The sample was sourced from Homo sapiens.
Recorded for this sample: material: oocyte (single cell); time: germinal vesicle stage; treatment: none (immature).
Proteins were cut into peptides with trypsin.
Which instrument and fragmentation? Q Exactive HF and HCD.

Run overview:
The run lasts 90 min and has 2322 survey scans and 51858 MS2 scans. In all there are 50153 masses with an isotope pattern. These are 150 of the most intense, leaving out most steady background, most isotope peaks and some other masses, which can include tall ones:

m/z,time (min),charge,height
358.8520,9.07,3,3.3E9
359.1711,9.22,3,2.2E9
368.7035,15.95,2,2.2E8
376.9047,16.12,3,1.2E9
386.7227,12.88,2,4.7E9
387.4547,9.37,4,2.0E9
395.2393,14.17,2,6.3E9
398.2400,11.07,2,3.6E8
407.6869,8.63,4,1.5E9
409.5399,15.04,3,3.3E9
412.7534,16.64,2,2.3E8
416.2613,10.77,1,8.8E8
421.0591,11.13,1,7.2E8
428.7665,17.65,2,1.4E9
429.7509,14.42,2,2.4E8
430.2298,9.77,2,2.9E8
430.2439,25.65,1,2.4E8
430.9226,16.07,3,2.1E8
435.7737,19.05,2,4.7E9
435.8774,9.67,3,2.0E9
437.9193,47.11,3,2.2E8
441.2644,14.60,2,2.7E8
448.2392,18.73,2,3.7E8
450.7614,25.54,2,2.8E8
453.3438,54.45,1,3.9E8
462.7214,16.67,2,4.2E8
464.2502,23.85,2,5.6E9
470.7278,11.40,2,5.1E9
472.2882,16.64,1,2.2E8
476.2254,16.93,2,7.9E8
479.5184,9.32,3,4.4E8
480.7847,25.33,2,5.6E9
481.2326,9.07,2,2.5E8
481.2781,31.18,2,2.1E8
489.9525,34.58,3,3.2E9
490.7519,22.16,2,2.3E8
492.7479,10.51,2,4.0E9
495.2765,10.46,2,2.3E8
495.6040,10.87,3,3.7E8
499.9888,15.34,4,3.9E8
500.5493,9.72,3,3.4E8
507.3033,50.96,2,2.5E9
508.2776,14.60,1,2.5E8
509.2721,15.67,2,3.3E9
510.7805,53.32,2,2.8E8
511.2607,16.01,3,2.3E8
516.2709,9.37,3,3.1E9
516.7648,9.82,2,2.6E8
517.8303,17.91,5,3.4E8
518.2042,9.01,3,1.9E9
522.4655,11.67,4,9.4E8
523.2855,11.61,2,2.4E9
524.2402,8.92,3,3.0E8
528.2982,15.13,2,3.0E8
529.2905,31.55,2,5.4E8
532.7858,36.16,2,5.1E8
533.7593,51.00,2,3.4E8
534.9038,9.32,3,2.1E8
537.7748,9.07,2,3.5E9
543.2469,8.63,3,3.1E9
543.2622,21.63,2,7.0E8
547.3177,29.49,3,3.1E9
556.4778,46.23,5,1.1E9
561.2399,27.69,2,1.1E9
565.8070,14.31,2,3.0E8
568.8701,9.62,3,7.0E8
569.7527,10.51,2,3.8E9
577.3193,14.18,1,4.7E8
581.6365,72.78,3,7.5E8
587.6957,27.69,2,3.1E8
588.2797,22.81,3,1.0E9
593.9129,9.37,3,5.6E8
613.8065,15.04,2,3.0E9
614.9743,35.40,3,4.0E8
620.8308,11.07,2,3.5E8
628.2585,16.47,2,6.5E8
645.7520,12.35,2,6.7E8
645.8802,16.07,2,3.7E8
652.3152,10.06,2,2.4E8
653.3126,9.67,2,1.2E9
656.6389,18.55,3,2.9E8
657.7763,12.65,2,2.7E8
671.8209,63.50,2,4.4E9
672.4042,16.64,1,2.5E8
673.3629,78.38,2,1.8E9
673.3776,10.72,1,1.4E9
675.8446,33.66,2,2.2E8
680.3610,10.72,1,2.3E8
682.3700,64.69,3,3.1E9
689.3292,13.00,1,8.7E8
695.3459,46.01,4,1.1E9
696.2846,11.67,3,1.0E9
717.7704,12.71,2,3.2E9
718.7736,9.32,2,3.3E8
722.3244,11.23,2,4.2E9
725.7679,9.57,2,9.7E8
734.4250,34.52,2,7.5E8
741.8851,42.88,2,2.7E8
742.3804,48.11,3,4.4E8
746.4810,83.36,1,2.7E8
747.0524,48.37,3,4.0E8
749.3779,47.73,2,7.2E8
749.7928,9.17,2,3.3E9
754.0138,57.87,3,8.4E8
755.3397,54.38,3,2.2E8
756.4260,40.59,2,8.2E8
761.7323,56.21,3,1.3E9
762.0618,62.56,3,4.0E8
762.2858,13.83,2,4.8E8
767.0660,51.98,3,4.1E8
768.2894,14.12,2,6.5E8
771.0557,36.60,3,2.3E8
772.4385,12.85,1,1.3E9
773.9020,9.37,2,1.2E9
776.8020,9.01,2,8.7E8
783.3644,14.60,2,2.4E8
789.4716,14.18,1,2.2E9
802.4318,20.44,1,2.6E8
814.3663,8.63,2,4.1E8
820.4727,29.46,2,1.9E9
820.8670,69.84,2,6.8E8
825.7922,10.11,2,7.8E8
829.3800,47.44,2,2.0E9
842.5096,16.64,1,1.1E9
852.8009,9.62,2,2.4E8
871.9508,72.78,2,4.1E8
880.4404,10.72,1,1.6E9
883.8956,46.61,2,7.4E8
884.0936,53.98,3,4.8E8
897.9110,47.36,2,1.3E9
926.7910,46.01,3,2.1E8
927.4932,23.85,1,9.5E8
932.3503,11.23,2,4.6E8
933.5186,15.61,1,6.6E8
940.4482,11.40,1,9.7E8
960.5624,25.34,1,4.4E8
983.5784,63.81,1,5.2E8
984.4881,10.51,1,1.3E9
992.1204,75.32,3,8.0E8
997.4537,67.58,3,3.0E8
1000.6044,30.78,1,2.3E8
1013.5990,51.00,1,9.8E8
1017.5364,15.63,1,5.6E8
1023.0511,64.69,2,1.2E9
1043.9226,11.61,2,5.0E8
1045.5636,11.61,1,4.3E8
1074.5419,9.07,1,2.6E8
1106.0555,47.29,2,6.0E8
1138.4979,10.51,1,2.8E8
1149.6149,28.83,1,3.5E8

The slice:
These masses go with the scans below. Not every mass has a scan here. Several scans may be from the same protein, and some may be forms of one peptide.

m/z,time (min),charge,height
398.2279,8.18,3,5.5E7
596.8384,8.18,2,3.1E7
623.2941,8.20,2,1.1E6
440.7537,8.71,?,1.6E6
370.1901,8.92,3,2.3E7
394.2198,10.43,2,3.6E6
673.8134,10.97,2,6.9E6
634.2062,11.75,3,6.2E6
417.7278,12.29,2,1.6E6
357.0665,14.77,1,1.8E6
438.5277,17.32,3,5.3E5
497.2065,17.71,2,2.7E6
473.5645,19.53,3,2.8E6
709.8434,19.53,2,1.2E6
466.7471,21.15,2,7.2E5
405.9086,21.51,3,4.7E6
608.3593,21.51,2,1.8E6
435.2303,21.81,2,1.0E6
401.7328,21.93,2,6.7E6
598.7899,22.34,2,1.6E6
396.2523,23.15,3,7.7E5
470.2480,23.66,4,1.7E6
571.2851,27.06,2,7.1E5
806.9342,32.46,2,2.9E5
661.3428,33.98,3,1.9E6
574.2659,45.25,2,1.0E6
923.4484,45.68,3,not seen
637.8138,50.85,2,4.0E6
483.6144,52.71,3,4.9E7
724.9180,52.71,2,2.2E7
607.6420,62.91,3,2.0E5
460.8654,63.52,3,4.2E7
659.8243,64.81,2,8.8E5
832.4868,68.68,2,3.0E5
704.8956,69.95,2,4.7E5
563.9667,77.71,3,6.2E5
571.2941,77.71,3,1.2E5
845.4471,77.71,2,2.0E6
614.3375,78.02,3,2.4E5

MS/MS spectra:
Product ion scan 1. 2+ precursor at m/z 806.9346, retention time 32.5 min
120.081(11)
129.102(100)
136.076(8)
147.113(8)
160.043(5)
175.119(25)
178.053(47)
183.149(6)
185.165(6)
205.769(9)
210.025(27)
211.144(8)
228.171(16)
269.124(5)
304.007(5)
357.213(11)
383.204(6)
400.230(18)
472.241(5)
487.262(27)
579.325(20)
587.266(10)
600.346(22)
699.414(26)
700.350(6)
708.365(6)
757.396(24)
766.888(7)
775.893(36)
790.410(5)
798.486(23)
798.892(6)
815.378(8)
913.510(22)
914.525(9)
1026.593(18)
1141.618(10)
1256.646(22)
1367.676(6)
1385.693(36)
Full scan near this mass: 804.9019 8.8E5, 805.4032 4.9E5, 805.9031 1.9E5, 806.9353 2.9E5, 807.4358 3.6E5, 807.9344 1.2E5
Marked peaks: 175.119 y1 | 400.230 y3 | 487.262 y4 | 600.346 y5 | 699.414 y6 | 798.486 y7 | 913.510 y8 | 1026.593 y9 | 1141.618 y10 | 1256.646 y11 | 1385.693 y12 | 757.396 y13²⁺ | 228.171 b2 | 357.213 b3 | 472.241 b4 | 587.266 b5 | 700.350 b6 | 815.378 b7 | 383.204 y3-NH3 | 1367.676 y12-H2O | 211.144 b2-NH3
Matches:
1. VKEDDLDVVLSPQR - almost certain, 99%
Protein: Eukaryotic translation initiation factor 4E transporter (EIF4ENIF1, Q9NRA8)

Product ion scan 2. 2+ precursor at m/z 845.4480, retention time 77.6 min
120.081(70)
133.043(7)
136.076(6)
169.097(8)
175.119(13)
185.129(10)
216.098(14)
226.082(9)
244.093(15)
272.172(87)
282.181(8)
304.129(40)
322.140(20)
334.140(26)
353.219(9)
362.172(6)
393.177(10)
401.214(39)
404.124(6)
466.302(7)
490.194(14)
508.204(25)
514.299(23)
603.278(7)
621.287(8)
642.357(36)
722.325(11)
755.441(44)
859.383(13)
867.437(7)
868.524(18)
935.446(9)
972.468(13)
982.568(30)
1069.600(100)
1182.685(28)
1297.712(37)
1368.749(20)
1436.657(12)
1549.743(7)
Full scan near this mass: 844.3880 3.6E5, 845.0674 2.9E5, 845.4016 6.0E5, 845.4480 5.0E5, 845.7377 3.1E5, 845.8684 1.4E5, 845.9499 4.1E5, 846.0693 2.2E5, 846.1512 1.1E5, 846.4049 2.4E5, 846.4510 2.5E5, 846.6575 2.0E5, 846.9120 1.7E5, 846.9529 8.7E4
Marked peaks: 175.119 y1 | 272.172 y2 | 401.214 y3 | 514.299 y4 | 642.357 y5 | 755.441 y6 | 868.524 y7 | 982.568 y8 | 1069.600 y9 | 1182.685 y10 | 1297.712 y11 | 1368.749 y12 | 322.140 b3 | 393.177 b4 | 508.204 b5 | 621.287 b6 | 935.446 b9 | 304.129 b3-H2O | 490.194 b5-H2O | 603.278 b6-H2O | 334.140 internal FAD | 120.081 imm F
Matches:
1. SSFADISNLLQIEPR - almost certain, 99%
Protein: Mitochondrial import receptor subunit TOM34 (TOMM34, Q15785)
Likely interfering peptide: NEC[+57.0215]DPALALLSDYVLHNSNTMR, charge 3, m/z 845.07; its peaks: 244.093 b2 | 404.124 b3 | 722.325 y6 | 859.383 y7 | 972.468 y8 | 1436.657 y12 | 1549.743 y13

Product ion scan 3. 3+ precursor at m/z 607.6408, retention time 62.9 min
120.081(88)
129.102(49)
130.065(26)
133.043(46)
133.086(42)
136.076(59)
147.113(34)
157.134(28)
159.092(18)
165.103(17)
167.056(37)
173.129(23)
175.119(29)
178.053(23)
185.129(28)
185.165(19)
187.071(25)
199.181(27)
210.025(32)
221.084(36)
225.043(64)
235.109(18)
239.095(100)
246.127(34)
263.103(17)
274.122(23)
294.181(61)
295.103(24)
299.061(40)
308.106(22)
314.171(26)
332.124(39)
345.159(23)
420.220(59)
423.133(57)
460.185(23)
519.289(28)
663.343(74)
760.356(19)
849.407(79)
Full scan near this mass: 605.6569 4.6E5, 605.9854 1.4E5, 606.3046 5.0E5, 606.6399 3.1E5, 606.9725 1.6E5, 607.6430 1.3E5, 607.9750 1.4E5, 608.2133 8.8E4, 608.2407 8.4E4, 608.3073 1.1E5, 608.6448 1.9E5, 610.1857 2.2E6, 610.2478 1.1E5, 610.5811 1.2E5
Marked peaks: 175.119 y1 | 420.220 y4 | 519.289 y5 | 663.343 y7 | 849.407 y9 | 185.129 b2 | 760.356 b7 | 157.134 a2
Matches:
1. LASMIEDVLGEGSVSASR - highly likely, 90%
Protein: Eukaryotic translation initiation factor 4E transporter (EIF4ENIF1, Q9NRA8)

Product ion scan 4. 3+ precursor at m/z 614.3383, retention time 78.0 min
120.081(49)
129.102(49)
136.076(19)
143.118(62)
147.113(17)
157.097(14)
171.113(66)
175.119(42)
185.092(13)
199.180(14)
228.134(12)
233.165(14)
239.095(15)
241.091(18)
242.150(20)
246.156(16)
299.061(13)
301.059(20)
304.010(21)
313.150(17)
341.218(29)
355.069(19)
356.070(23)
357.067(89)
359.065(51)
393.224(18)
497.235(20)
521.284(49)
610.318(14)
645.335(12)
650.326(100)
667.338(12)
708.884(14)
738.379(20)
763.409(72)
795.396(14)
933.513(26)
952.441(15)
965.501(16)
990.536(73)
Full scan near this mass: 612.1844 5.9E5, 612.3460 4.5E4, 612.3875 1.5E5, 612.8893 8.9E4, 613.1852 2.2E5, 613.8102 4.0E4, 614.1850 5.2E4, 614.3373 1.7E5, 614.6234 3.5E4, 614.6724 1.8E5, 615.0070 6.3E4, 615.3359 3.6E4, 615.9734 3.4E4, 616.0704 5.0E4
Marked peaks: 175.119 y1 | 246.156 y2 | 393.224 y3 | 521.284 y4 | 650.326 y5 | 763.409 y6 | 933.513 y8 | 990.536 y9 | 171.113 b2 | 242.150 b3 | 610.318 b7 | 667.338 b8 | 738.379 b9 | 965.501 b12 | 143.118 a2 | 157.097 internal PS-CO | 185.092 internal PS | 228.134 internal IGG | 313.150 internal PSGA | 341.218 internal IGGL | 497.235 internal PSPSGA | 120.081 imm F
Matches:
1. AVAPSPSGAIGGLLEQFAR - almost certain, 99%
Protein: Phosphatidylinositol-3,5-bisphosphate 3-phosphatase MTMR14 (MTMR14, Q8NCE2)

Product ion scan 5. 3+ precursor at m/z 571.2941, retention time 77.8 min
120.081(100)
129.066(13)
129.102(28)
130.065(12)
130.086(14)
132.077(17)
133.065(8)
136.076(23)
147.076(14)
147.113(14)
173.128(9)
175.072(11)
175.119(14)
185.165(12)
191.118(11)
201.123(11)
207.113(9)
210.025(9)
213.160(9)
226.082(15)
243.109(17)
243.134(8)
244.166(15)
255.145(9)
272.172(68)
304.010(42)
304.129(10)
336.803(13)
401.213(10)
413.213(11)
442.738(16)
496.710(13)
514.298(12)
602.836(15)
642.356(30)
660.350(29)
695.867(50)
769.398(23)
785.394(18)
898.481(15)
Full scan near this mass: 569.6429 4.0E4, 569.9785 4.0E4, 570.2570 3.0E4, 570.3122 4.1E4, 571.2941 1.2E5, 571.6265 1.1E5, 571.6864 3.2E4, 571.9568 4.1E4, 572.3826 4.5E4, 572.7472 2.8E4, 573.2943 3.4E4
Against scan 2, the neutral mass is about 21.98 Da heavier. Shared peaks include scan 2's y1, y2, y3, y4 and y5.
Marked peaks: 175.119 y1 | 272.172 y2 | 401.213 y3 | 514.298 y4 | 642.356 y5 | 660.350 y11²⁺ | 695.867 y12²⁺ | 769.398 y13²⁺ | 175.072 b2 | 255.145 y2-NH3 | 304.129 b3-H2O | 147.076 a2 | 173.128 internal IS-CO | 201.123 internal IS | 243.134 internal IE | 120.081 imm F
Matches:
1. SSFADISNLLQIEPR and a sodium ion in place of a proton (+21.982 Da), position not fixed by the fragments - highly likely, 90%
Protein: Mitochondrial import receptor subunit TOM34 (TOMM34, Q15785)

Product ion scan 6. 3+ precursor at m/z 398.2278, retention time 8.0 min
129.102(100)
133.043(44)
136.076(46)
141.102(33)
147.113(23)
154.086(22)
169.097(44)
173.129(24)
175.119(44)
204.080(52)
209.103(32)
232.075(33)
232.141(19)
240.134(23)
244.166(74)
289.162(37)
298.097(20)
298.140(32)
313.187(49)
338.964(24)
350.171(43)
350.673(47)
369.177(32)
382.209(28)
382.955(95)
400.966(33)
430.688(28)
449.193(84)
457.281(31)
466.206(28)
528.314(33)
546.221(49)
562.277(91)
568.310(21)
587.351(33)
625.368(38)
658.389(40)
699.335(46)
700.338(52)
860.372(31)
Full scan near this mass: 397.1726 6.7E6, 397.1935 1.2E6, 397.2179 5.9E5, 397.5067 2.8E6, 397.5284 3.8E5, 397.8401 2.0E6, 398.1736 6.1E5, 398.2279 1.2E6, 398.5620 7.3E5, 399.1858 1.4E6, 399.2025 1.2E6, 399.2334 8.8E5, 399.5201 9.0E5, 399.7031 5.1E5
Marked peaks: 147.113 y1 | 244.166 y2 | 457.281 y5 | 528.314 y6 | 625.368 y7 | 313.187 y7²⁺ | 568.310 b6 | 129.102 y1-H2O | 240.134 b5-H2O²⁺
Matches:
1. AKPAEAPAAAAPK - highly likely, 90%
Protein: Dihydrolipoyllysine-residue succinyltransferase component of 2-oxoglutarate dehydrogenase complex, mitochondrial (DLST, P36957)
Likely interfering peptide: VC[+57.0215]AC[+57.0215]HLC[+57.0215]GGR, charge 3, m/z 397.17; its peaks: 175.119 y1 | 232.141 y2 | 289.162 y3 | 449.193 y4 | 562.277 y5 | 699.335 y6

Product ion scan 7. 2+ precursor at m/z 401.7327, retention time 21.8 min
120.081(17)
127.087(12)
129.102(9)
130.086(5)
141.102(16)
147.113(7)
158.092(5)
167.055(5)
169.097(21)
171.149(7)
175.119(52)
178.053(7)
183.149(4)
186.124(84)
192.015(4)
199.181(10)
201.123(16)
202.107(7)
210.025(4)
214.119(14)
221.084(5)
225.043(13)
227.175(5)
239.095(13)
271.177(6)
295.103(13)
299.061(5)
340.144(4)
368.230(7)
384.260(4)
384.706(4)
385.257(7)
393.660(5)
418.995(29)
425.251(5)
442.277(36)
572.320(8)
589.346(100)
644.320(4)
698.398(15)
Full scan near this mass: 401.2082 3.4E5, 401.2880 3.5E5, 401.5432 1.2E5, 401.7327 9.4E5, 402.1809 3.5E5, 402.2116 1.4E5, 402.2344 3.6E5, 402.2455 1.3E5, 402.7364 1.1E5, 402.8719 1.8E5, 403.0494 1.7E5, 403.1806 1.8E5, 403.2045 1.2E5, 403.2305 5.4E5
Marked peaks: 175.119 y1 | 385.257 y3 | 442.277 y4 | 589.346 y5 | 214.119 b2 | 158.092 y1-NH3 | 271.177 y2-NH3 | 368.230 y3-NH3 | 425.251 y4-NH3 | 572.320 y5-NH3 | 186.124 a2 | 120.081 imm F
Matches:
1. NVFGPIR - almost certain, 98%
Protein: Cochlin (COCH, O43405)

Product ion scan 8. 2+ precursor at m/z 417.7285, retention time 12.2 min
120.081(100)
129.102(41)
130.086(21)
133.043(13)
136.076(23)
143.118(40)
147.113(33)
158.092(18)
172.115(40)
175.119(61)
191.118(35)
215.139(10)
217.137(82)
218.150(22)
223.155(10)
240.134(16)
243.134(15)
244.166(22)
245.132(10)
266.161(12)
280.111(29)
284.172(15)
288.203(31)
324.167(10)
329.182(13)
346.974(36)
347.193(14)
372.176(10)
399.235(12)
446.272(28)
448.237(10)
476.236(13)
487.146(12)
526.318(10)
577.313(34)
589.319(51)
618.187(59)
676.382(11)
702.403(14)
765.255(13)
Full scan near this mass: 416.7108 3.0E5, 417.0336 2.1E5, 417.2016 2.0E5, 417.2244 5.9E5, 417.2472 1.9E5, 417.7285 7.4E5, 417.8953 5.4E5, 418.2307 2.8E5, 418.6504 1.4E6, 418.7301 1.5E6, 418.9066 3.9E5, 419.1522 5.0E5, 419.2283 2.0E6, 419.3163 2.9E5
Marked peaks: 175.119 y1 | 288.203 y2 | 446.272 y4 | 577.313 y5 | 676.382 y6 | 158.092 y1-NH3 | 240.134 b3-H2O
Matches:
1. GTVMGTLR - highly likely, 95%
Protein: Major facilitator superfamily domain-containing protein 10 (MFSD10, Q14728)
Likely interfering peptide: MIIEEAK, charge 2, m/z 417.23; its peaks: 147.113 y1 | 218.150 y2 | 245.132 b2 | 347.193 y3 | 476.236 y4 | 589.319 y5 | 702.403 y6

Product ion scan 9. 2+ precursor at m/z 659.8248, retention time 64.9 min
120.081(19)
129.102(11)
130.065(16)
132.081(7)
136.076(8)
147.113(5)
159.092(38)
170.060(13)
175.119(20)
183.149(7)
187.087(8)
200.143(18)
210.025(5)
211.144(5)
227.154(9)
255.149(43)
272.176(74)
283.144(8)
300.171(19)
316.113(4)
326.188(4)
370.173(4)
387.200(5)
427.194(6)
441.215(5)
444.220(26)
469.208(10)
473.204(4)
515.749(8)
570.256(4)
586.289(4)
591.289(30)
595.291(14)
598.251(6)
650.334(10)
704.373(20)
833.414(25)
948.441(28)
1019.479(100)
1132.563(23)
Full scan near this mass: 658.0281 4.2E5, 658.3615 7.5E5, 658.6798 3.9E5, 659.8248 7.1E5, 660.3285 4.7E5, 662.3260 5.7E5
Marked peaks: 175.119 y1 | 387.200 y3 | 444.220 y4 | 591.289 y5 | 704.373 y6 | 833.414 y7 | 948.441 y8 | 1019.479 y9 | 1132.563 y10 | 300.171 b2 | 370.173 y3-NH3 | 427.194 y4-NH3 | 272.176 a2 | 316.113 internal ADE | 120.081 imm F | 159.092 imm W
Matches:
1. WLADELFGPDR - almost certain, 99%
Protein: Oocyte-expressed protein homolog (OOEP, A6NGQ2)

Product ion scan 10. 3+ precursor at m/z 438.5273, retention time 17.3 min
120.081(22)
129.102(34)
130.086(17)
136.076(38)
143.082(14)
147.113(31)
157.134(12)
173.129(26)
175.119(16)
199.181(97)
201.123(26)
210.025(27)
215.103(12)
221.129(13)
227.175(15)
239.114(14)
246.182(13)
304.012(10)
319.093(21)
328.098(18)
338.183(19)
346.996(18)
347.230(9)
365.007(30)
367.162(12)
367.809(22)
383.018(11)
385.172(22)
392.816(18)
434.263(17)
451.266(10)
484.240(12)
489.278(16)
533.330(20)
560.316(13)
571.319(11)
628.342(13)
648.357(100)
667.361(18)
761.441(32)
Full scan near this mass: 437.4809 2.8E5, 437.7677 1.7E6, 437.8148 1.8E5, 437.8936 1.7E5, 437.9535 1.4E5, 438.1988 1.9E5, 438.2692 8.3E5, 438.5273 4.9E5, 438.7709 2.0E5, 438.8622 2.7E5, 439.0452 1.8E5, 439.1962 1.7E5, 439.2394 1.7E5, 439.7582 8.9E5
Marked peaks: 175.119 y1 | 489.278 y4 | 560.316 y5
Matches:
1. ETAEADVASLNR with a calcium ion in place of two protons (+37.947 Da) (unlocalised) - about even, 40%
2. EC[+57.0215]GADC[+57.0215]AKFQK - less likely, 10%
Different peptides fit this precursor.
Protein: Isoform 5 of Tropomyosin alpha-1 chain (TPM1, P09493-5) (or a close relative), if the peptide is right

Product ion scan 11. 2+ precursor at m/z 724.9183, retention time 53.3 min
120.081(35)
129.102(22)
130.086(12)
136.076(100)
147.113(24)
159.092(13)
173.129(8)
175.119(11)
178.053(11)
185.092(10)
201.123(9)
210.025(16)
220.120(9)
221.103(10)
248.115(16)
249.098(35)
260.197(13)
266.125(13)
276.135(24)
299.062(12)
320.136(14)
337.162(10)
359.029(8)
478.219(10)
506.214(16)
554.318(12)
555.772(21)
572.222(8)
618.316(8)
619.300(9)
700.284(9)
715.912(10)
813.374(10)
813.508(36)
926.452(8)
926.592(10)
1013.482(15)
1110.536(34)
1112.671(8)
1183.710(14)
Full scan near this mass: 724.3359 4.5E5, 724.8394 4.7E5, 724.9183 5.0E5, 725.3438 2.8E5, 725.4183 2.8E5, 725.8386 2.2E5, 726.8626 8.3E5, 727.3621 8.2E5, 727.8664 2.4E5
Marked peaks: 147.113 y1 | 260.197 y2 | 813.508 y7 | 926.592 y8 | 1112.671 y9 | 1183.710 y10 | 266.125 b2 | 337.162 b3 | 129.102 y1-H2O | 130.086 y1-NH3 | 248.115 b2-H2O | 249.098 b2-NH3 | 320.136 b3-NH3 | 506.214 b4-NH3 | 618.316 b5-H2O | 619.300 b5-NH3 | 715.912 parent-H2O²⁺ | 554.318 internal PLTIE | 159.092 imm W
Matches:
1. QHAWLPLTIEIK - almost certain, 99%
Protein: T-cell leukemia/lymphoma protein 1A (TCL1A, P56279)

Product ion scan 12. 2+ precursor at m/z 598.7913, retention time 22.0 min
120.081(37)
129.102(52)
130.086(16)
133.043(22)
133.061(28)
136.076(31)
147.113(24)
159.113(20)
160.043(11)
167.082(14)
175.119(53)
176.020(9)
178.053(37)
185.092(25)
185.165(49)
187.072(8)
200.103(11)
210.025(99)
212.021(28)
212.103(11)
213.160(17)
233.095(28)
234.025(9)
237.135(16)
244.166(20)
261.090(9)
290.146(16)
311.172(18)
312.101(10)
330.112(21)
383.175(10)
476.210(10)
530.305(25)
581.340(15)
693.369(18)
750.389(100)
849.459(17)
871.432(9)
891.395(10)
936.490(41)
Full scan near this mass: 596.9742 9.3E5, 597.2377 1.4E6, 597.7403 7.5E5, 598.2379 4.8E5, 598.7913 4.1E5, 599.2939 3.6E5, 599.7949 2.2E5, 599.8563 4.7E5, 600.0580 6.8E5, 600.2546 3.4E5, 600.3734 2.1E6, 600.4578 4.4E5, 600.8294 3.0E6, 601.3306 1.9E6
Marked peaks: 175.119 y1 | 530.305 y5 | 693.369 y6 | 750.389 y7 | 849.459 y8 | 936.490 y9 | 261.090 b2 | 330.112 b3-H2O | 233.095 a2 | 136.076 imm Y
Matches:
1. EMSVGYANGIR - almost certain, 99%
Protein: Pyruvate dehydrogenase phosphatase regulatory subunit, mitochondrial (PDPR, Q8NCN5)

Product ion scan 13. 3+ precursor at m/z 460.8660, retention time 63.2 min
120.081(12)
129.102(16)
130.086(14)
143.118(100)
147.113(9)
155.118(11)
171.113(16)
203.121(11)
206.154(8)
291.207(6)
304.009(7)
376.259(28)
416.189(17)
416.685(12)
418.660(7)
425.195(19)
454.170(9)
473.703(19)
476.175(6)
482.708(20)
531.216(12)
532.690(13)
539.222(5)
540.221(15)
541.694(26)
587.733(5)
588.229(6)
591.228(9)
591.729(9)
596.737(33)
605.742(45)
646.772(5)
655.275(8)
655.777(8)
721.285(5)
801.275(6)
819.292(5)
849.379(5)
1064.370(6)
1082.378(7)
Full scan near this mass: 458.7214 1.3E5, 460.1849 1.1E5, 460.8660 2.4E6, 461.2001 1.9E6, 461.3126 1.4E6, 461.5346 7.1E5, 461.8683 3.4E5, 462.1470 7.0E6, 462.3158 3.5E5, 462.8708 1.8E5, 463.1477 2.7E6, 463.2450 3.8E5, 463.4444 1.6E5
Marked peaks: 147.113 y1 | 721.285 b7 | 129.102 y1-H2O | 130.086 y1-NH3 | 819.292 b8-NH3 | 120.081 imm F
Matches:
1. TQSPCFGDDDPAK - about even, 50%
Protein: Secernin-1 (SCRN1, Q12765), if the peptide is right

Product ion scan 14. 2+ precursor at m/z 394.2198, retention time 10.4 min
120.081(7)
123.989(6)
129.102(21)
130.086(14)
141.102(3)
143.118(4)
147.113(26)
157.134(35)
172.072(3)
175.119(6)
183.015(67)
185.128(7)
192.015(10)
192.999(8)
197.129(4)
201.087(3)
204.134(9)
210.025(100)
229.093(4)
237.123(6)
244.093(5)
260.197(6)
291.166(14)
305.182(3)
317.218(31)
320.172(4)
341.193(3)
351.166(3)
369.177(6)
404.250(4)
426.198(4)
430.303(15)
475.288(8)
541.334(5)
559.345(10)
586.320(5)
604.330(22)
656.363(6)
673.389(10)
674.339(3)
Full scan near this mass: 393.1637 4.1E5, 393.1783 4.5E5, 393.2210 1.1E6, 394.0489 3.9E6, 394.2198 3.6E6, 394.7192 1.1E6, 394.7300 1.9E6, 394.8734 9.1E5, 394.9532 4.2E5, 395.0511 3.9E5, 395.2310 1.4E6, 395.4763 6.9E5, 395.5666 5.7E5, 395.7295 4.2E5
Marked peaks: 147.113 y1 | 260.197 y2 | 317.218 y3 | 430.303 y4 | 559.345 y5 | 673.389 y6 | 229.093 b3 | 129.102 y1-H2O | 130.086 y1-NH3 | 541.334 y5-H2O | 656.363 y6-NH3
Matches:
1. GGNELGLK - almost certain, 99%
Protein: Leucine carboxyl methyltransferase 1 (LCMT1, Q9UIC8)

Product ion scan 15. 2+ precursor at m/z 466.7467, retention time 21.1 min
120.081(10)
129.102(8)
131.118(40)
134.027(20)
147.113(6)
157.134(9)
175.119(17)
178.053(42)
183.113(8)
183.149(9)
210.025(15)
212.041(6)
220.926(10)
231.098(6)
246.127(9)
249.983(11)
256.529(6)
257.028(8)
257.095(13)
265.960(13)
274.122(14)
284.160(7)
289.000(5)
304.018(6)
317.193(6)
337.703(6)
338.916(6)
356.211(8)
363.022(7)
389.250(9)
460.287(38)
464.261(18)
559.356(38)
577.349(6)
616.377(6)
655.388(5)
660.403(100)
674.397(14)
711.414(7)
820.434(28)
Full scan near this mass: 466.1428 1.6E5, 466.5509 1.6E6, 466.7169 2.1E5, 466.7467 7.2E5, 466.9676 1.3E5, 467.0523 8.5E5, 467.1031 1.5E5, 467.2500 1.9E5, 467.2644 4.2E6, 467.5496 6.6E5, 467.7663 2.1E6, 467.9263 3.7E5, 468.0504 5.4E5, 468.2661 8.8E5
Marked peaks: 175.119 y1 | 317.193 y3 | 464.261 y4 | 577.349 y5 | 674.397 y6 | 337.703 y6²⁺ | 231.098 a2 | 120.081 imm F
Matches:
1. EEPLFAAR - highly likely, 90%
Protein: Inositol 1,4,5-trisphosphate-gated calcium channel ITPR1 (ITPR1, Q14643)
Likely interfering peptide: LC[+57.0215]TVATLR, charge 2, m/z 467.26; its peaks: 274.122 b2 | 389.250 y3 | 460.287 y4 | 559.356 y5 | 660.403 y6 | 820.434 y7

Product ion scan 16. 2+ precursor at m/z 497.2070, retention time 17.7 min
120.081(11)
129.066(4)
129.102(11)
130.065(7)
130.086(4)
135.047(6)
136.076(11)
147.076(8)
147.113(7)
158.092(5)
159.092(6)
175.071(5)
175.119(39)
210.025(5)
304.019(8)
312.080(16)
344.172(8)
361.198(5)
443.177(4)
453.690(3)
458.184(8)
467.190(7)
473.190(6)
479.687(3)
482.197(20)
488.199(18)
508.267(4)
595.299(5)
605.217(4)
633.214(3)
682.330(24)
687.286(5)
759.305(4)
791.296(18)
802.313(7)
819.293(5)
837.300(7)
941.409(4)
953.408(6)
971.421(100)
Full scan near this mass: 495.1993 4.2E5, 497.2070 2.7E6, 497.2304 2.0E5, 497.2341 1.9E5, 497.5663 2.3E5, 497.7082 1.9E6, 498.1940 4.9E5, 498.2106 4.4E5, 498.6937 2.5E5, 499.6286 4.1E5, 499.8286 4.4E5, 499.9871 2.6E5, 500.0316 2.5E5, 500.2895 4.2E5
Marked peaks: 175.119 y1 | 361.198 y2 | 508.267 y3 | 595.299 y4 | 682.330 y5 | 453.690 y7²⁺ | 175.071 b2 | 312.080 b3 | 633.214 b6 | 819.293 b7 | 158.092 y1-NH3 | 344.172 y2-NH3 | 802.313 y6-NH3 | 147.076 a2 | 605.217 a6 | 791.296 a7 | 488.199 parent-H2O²⁺ | 120.081 imm F | 159.092 imm W
Matches:
1. SSDSSFWR and a sodium ion in place of a proton (+21.982 Da), position not fixed by the fragments - highly likely, 90%
Protein: T-cell leukemia/lymphoma protein 1A (TCL1A, P56279)

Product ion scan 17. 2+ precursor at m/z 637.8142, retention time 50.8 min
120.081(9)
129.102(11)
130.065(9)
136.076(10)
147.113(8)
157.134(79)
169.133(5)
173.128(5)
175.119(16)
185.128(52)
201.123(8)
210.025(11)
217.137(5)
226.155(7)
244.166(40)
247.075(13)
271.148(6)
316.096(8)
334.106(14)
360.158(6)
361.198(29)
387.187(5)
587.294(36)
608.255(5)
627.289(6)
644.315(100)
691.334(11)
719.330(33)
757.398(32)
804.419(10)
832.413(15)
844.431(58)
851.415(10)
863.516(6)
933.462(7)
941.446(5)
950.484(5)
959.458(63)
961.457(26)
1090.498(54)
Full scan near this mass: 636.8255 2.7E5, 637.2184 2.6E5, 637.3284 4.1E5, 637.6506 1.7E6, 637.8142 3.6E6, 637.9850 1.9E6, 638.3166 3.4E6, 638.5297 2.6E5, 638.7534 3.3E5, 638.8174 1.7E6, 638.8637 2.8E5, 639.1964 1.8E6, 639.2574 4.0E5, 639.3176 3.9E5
Marked peaks: 175.119 y1 | 361.198 y2 | 587.294 y4 | 644.315 y5 | 757.398 y6 | 844.431 y7 | 959.458 y8 | 1090.498 y9 | 185.128 b2 | 627.289 y5-NH3 | 941.446 y8-H2O | 157.134 a2 | 173.128 internal SL-CO | 201.123 internal SL | 247.075 internal MD | 316.096 internal MDS-H2O | 334.106 internal MDS | 360.158 internal LMD
Matches:
1. ALMDSLGPEWR - almost certain, 99%
Protein: Mitochondrial import receptor subunit TOM34 (TOMM34, Q15785)

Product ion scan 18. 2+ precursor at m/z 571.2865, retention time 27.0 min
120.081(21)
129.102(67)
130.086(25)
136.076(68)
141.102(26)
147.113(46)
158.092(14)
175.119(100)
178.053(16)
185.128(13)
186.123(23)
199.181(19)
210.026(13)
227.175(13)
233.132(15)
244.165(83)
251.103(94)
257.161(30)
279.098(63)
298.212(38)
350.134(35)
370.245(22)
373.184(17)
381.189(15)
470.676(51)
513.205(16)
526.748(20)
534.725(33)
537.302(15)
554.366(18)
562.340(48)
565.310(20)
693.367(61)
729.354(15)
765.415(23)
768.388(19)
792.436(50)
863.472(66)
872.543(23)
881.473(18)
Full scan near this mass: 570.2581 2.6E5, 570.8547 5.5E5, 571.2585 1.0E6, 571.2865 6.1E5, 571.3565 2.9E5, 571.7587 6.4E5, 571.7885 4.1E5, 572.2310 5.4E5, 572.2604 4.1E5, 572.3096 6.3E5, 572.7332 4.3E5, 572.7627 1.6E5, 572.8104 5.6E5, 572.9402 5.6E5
Marked peaks: 175.119 y1 | 565.310 y4 | 693.367 y5 | 792.436 y6 | 863.472 y7 | 279.098 b2 | 350.134 b3 | 158.092 y1-NH3 | 257.161 y2-NH3 | 251.103 a2 | 136.076 imm Y
Matches:
1. DYAVQQYVR - almost certain, 99%
Protein: Isobutyryl-CoA dehydrogenase, mitochondrial (ACAD8, Q9UKU7)

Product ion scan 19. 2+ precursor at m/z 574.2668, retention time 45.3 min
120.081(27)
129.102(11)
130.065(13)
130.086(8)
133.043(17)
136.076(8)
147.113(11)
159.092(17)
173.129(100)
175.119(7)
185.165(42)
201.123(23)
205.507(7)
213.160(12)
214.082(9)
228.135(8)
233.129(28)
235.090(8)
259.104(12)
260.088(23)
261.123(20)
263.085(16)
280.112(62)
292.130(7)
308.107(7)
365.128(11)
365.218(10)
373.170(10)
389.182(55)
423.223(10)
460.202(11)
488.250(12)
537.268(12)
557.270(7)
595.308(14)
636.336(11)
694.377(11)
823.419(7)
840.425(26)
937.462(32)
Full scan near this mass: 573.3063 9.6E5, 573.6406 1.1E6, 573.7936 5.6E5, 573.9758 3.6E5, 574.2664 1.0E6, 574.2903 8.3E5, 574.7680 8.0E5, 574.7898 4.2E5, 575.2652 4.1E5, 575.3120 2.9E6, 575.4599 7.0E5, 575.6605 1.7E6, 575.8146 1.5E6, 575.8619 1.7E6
Marked peaks: 147.113 y1 | 423.223 y3 | 537.268 y4 | 636.336 y5 | 840.425 y7 | 308.107 b2 | 365.128 b3 | 129.102 y1-H2O | 130.086 y1-NH3 | 133.043 a1 | 280.112 a2 | 120.081 imm F
Matches:
1. C[+57.0215]FGFVNFEK - almost certain, 99%
Protein: Polyadenylate-binding protein 1-like (PABPC1L, Q4VXU2)

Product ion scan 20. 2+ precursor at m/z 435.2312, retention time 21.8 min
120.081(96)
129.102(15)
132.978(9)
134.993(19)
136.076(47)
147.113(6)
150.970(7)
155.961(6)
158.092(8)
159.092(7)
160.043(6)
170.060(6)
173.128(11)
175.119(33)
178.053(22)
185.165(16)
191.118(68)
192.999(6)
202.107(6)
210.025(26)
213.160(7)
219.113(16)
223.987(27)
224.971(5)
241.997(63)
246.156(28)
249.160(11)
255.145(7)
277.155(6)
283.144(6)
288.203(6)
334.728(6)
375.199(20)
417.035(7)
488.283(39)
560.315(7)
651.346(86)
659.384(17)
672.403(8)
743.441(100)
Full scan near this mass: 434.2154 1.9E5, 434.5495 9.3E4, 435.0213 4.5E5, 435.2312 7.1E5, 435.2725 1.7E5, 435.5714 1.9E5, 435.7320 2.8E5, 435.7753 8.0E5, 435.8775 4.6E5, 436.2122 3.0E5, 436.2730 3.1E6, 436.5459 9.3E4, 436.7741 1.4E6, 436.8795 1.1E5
Marked peaks: 175.119 y1 | 246.156 y2 | 375.199 y3 | 488.283 y4 | 651.346 y5 | 219.113 b2 | 158.092 y1-NH3 | 191.118 a2 | 249.160 internal YL-CO | 277.155 internal YL | 120.081 imm F | 136.076 imm Y
Matches:
1. AFYLEAR - almost certain, 99%
Protein: Protein THEM6 (THEM6, Q8WUY1)

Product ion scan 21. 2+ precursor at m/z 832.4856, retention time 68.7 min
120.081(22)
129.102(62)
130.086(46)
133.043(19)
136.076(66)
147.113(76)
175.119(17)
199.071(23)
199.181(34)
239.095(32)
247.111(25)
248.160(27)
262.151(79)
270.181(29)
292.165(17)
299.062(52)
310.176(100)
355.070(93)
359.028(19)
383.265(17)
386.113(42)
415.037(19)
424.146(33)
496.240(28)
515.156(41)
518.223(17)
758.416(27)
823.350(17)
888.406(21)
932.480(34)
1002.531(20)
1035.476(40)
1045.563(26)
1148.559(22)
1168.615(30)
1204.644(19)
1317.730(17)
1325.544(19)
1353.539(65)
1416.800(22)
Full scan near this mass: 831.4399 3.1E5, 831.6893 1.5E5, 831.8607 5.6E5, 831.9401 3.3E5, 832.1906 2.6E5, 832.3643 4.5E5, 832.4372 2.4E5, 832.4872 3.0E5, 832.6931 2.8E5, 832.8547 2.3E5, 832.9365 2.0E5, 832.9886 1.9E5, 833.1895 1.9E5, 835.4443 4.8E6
Marked peaks: 147.113 y1 | 248.160 y2 | 1168.615 y12 | 270.181 b3 | 383.265 b4 | 1204.644 b13 | 1317.730 b14 | 1416.800 b15 | 129.102 y1-H2O | 130.086 y1-NH3
Matches:
1. VVALIGVATAADTLVTK with a sodium ion in place of a proton (+21.982 Da) (unlocalised) - about even, 40%
Protein: Palmitoyl-protein thioesterase ABHD10, mitochondrial (ABHD10, Q9NUJ1), if the peptide is right

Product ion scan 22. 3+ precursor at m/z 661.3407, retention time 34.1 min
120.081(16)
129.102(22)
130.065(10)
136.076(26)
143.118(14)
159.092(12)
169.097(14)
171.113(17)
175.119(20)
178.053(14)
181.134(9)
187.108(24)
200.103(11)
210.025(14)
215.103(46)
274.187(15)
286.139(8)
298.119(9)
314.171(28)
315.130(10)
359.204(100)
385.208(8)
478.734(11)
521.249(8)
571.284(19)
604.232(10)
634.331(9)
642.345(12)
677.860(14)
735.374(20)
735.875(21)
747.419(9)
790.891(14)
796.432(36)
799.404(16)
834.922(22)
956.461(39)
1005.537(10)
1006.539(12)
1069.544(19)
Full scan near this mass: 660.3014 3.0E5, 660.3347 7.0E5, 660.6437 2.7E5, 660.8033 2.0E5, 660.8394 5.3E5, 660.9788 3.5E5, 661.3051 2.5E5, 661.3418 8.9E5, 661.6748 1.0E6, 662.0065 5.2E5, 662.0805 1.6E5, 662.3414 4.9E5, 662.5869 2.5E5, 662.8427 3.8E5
Marked peaks: 175.119 y1 | 359.204 y3 | 571.284 y5 | 796.432 y7 | 956.461 y8 | 478.734 y8²⁺ | 1069.544 y9 | 642.345 y11²⁺ | 677.860 y12²⁺ | 735.374 y13²⁺ | 799.404 y14²⁺ | 834.922 y15²⁺ | 215.103 b2 | 314.171 b3 | 385.208 b4 | 790.891 y14-NH3²⁺ | 187.108 a2 | 143.118 internal VA-CO | 171.113 internal VA | 200.103 internal AQ | 286.139 internal DVA | 315.130 internal AQD | 735.875 y13²⁺ M+1
Matches:
1. VDVAQDATLIC[+57.0215]PKPDPSR - almost certain, 99%
Protein: Zona pellucida sperm-binding protein 1 (ZP1, P60852)

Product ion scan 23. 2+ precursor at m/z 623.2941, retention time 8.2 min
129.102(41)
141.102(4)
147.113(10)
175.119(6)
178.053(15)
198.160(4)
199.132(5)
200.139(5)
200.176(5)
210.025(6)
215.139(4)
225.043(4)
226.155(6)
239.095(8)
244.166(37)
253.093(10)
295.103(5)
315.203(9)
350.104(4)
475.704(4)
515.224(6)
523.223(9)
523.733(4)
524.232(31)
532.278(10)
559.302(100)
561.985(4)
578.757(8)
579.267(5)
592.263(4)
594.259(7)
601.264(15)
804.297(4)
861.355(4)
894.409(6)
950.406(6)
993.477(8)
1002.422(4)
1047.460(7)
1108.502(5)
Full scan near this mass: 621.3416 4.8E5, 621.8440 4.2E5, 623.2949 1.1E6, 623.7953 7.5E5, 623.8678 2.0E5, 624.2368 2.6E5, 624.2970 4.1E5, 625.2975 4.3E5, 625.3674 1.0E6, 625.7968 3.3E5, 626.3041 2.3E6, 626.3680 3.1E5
Marked peaks: 147.113 y1 | 244.166 y2 | 315.203 y3 | 523.733 y11²⁺ | 200.139 b2 | 1002.422 b11 | 129.102 y1-H2O | 226.155 y2-H2O | 579.267 y12-NH3²⁺
Matches:
1. AKPAEAPAAAAPK with an iron(III) ion in place of three protons (+52.911 Da); the site is not settled - about even, 40%
Protein: Dihydrolipoyllysine-residue succinyltransferase component of 2-oxoglutarate dehydrogenase complex, mitochondrial (DLST, P36957), if the peptide is right

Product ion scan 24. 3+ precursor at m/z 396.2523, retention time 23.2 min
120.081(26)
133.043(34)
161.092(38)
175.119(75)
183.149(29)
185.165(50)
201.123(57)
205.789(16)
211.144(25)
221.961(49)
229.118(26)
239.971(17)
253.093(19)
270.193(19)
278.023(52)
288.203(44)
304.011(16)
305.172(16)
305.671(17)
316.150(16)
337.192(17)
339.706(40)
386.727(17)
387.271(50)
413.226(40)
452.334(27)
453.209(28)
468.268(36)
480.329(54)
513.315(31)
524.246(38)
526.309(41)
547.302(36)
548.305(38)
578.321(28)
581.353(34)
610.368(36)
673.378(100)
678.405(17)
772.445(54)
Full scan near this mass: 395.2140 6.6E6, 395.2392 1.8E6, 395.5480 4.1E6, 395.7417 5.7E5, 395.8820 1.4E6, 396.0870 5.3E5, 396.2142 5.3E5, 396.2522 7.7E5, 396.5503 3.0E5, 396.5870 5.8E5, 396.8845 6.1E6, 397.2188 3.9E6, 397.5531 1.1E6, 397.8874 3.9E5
Marked peaks: 175.119 y1 | 288.203 y2 | 513.315 y4 | 610.368 y5 | 270.193 b2 | 480.329 b4 | 452.334 a4
Matches:
1. RLPLPPPQIR - almost certain, 99%
Protein: Oocyte-expressed protein homolog (OOEP, A6NGQ2)
Likely interfering peptide: TSDIVFLHTR, charge 3, m/z 396.88; its peaks: 413.226 y3 | 526.309 y4 | 673.378 y5 | 772.445 y6

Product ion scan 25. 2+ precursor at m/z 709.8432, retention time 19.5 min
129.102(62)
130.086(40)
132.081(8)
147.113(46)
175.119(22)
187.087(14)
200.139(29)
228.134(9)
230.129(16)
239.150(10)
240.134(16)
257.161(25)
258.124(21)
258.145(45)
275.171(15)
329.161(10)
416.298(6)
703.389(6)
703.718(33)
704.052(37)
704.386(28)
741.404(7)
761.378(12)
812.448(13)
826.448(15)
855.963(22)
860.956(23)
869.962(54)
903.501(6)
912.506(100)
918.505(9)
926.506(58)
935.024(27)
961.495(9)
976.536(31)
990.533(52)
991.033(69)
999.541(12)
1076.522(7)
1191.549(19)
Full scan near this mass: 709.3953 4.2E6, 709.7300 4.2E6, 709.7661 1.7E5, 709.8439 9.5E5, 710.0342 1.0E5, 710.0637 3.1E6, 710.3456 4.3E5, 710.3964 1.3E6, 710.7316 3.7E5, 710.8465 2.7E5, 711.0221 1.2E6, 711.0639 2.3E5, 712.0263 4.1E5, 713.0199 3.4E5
Marked peaks: 175.119 y1 | 416.298 y3 | 761.378 y6 | 961.495 y8 | 1076.522 y9 | 1191.549 y10 | 228.134 b2 | 200.139 a2
Matches:
1. NLDDSIDDDKLR - highly likely, 90%
Protein: Polyadenylate-binding protein 1-like (PABPC1L, Q4VXU2)

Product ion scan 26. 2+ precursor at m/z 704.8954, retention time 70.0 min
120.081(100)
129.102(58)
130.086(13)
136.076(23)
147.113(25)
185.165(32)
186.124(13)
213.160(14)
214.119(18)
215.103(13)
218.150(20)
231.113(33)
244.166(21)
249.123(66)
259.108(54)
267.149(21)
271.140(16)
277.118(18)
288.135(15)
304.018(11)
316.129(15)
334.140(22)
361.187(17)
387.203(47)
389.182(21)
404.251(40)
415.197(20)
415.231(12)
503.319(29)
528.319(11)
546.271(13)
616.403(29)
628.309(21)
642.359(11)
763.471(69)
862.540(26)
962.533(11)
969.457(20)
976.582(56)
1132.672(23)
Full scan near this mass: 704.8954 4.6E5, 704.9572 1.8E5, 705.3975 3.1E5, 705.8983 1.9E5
Marked peaks: 147.113 y1 | 218.150 y2 | 404.251 y4 | 503.319 y5 | 616.403 y6 | 763.471 y7 | 862.540 y8 | 976.582 y9 | 1132.672 y11 | 277.118 b2 | 334.140 b3 | 129.102 y1-H2O | 130.086 y1-NH3 | 259.108 b2-H2O | 316.129 b3-H2O | 415.197 b4-H2O | 628.309 b6-H2O | 249.123 a2 | 185.165 internal IV-CO | 186.124 internal VN-CO | 213.160 internal IV | 214.119 internal VN | 271.140 internal GVN | 361.187 internal NVF | 120.081 imm F
Matches:
1. EFGVNVFIVSVAK - almost certain, 99%
Protein: Cochlin (COCH, O43405)

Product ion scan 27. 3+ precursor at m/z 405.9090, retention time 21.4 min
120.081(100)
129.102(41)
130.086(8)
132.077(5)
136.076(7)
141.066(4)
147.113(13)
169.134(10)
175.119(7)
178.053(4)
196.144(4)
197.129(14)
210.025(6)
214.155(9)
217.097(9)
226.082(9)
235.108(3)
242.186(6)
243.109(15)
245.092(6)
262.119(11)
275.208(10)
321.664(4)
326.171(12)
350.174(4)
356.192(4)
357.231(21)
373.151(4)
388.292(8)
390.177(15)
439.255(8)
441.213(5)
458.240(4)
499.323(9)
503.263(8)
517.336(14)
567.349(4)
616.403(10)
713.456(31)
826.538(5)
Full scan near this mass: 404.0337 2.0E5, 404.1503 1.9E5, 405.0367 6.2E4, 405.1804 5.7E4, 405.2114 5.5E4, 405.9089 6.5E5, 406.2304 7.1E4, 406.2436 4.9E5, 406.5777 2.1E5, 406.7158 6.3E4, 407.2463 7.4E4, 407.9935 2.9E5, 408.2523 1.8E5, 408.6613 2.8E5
Marked peaks: 147.113 y1 | 275.208 y2 | 388.292 y3 | 517.336 y4 | 616.403 y5 | 713.456 y6 | 357.231 y6²⁺ | 826.538 y7 | 262.119 b2 | 390.177 b3 | 503.263 b4 | 129.102 y1-H2O | 130.086 y1-NH3 | 499.323 y4-H2O | 245.092 b2-NH3 | 373.151 b3-NH3 | 169.134 internal PV-CO | 197.129 internal PV | 242.186 internal LK | 243.109 internal NQ | 326.171 internal PVE | 356.192 internal NQL | 439.255 internal LPVE | 567.349 internal PVELK | 120.081 imm F
Matches:
1. FNQLPVELKK - almost certain, 99%
Protein: Palmitoyl-protein thioesterase ABHD10, mitochondrial (ABHD10, Q9NUJ1)

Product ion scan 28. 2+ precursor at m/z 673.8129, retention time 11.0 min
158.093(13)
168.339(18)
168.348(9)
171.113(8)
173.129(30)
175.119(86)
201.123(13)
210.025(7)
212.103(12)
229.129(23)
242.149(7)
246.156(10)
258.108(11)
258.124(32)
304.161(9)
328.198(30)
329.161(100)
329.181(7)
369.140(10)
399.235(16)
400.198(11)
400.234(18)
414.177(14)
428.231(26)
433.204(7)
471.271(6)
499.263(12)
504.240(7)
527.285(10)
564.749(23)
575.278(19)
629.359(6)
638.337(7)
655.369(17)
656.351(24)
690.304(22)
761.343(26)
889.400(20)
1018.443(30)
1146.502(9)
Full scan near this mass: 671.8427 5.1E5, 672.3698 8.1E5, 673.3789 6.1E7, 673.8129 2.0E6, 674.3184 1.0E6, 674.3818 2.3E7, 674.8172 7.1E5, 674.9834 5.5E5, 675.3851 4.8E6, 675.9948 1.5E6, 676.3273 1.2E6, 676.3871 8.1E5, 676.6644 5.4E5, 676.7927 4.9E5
Marked peaks: 175.119 y1 | 304.161 y2 | 433.204 y3 | 504.240 y4 | 575.278 y5 | 690.304 y6 | 761.343 y7 | 889.400 y8 | 1018.443 y9 | 1146.502 y10 | 201.123 b2 | 329.181 b3 | 158.093 y1-NH3 | 564.749 y10-H2O²⁺ | 173.129 a2 | 242.149 internal LQ | 258.108 internal QE
Matches:
1. SLQEQADAAEER - almost certain, 99%
Protein: Isoform 5 of Tropomyosin alpha-1 chain (TPM1, P09493-5)

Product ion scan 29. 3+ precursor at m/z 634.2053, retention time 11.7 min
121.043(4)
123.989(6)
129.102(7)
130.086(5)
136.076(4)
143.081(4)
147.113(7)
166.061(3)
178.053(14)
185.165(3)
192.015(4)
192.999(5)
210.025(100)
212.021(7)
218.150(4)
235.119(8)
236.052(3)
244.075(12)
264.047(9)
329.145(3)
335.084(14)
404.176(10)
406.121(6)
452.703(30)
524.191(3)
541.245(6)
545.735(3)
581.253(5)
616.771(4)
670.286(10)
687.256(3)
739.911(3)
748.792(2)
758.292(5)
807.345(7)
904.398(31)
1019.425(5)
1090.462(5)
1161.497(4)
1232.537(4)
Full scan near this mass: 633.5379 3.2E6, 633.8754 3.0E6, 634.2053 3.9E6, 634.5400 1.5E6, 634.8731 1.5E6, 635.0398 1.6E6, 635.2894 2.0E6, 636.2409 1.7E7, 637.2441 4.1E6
Marked peaks: -
Matches: unidentified

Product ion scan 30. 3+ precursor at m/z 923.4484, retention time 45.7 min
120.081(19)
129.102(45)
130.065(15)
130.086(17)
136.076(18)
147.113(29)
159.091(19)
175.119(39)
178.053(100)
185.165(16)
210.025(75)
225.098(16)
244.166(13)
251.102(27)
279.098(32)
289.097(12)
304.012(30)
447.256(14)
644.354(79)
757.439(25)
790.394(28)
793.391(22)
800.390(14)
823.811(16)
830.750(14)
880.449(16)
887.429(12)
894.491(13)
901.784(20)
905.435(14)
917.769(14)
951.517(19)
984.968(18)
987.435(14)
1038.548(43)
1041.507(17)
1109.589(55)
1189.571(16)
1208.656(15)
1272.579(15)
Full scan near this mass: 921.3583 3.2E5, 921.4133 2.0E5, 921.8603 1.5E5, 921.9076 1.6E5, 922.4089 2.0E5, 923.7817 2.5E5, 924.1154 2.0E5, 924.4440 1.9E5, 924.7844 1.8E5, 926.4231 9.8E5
Marked peaks: 175.119 y1 | 644.354 y5 | 757.439 y6 | 894.491 y7 | 951.517 y8 | 1038.548 y9 | 1109.589 y10 | 1208.656 y11 | 984.968 y17²⁺ | 1041.507 y18²⁺ | 830.750 y22³⁺ | 279.098 b2 | 800.390 b7 | 887.429 b8 | 1272.579 b11 | 251.102 a2 | 917.769 parent-NH3³⁺ | 289.097 internal QC[+57.0215] | 136.076 imm Y
Matches:
1. DYIGTHLSQEQC[+57.0215]QVASGHLPC[+57.0215]IVR - almost certain, 99%
Protein: Zona pellucida sperm-binding protein 1 (ZP1, P60852)

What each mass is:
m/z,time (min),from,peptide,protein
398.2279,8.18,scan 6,AKPAEAPAAAAPK,DLST
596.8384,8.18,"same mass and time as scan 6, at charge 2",AKPAEAPAAAAPK,DLST
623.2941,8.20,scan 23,"AKPAEAPAAAAPK and an iron(III) ion in place of three protons (+52.911 Da), position not fixed by the fragments (only a guess)","DLST, if the peptide is right"
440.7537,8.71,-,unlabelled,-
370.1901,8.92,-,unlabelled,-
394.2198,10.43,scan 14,GGNELGLK,LCMT1
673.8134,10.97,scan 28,SLQEQADAAEER,TPM1
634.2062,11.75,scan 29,unlabelled,-
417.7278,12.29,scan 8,GTVMGTLR,MFSD10
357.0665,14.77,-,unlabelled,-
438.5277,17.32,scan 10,ETAEADVASLNR with a calcium ion in place of two protons (+37.947 Da); the site is not settled (only a guess),"TPM1 (or a close relative), if the peptide is right"
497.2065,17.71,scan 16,SSDSSFWR + a sodium ion in place of a proton (+21.982 Da) (site open),TCL1A
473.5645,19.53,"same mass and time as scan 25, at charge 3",NLDDSIDDDKLR,PABPC1L
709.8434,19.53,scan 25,NLDDSIDDDKLR,PABPC1L
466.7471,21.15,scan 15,EEPLFAAR,ITPR1
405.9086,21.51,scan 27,FNQLPVELKK,ABHD10
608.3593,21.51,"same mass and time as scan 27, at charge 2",FNQLPVELKK,ABHD10
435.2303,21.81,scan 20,AFYLEAR,THEM6
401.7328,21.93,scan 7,NVFGPIR,COCH
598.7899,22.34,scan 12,EMSVGYANGIR,PDPR
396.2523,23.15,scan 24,RLPLPPPQIR,OOEP
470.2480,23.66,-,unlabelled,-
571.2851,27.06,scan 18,DYAVQQYVR,ACAD8
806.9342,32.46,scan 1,VKEDDLDVVLSPQR,EIF4ENIF1
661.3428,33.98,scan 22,VDVAQDATLIC[+57.0215]PKPDPSR,ZP1
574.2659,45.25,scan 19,C[+57.0215]FGFVNFEK,PABPC1L
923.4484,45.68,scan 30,DYIGTHLSQEQC[+57.0215]QVASGHLPC[+57.0215]IVR,ZP1
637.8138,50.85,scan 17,ALMDSLGPEWR,TOMM34
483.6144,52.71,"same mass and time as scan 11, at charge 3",QHAWLPLTIEIK,TCL1A
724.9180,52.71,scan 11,QHAWLPLTIEIK,TCL1A
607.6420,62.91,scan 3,LASMIEDVLGEGSVSASR,EIF4ENIF1
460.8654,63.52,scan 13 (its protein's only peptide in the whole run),TQSPCFGDDDPAK (uncertain),"SCRN1, if the peptide is right (rests on one peptide)"
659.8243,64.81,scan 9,WLADELFGPDR,OOEP
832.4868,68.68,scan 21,VVALIGVATAADTLVTK + a sodium ion in place of a proton (+21.982 Da) (site open) (only a guess),"ABHD10, if the peptide is right"
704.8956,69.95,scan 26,EFGVNVFIVSVAK,COCH
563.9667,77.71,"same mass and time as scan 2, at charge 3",SSFADISNLLQIEPR,TOMM34
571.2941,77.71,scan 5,SSFADISNLLQIEPR with a sodium ion in place of a proton (+21.982 Da); the site is not settled,TOMM34
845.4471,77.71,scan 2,SSFADISNLLQIEPR,TOMM34
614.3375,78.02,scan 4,AVAPSPSGAIGGLLEQFAR,MTMR14

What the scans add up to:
- Scans 1 and 3: 2 peptides of Eukaryotic translation initiation factor 4E transporter (EIF4ENIF1, Q9NRA8). These scans cover residues 105-118 and 319-336 of its 985 residues.
- Scans 2, 5 and 17: 2 peptides of Mitochondrial import receptor subunit TOM34 (TOMM34, Q15785). These scans cover residues 131-141 and 279-293 of its 309 residues.
- Scans 7 and 26: 2 peptides of Cochlin (COCH, O43405). These scans cover residues 291-303 and 456-462 of its 550 residues.
- Scans 9 and 24: 2 peptides of Oocyte-expressed protein homolog (OOEP, A6NGQ2). These scans cover residues 26-35 and 57-67 of its 149 residues.
- Scans 11 and 16: 2 peptides of T-cell leukemia/lymphoma protein 1A (TCL1A, P56279). These scans cover residues 31-42 and 86-93 of its 114 residues.
- Scans 19 and 25: 2 peptides of Polyadenylate-binding protein 1-like (PABPC1L, Q4VXU2). These scans cover residues 232-240 and 300-311 of its 619 residues.
- Scans 22 and 30: 2 peptides of Zona pellucida sperm-binding protein 1 (ZP1, P60852). These scans cover residues 125-142 and 225-248 of its 638 residues.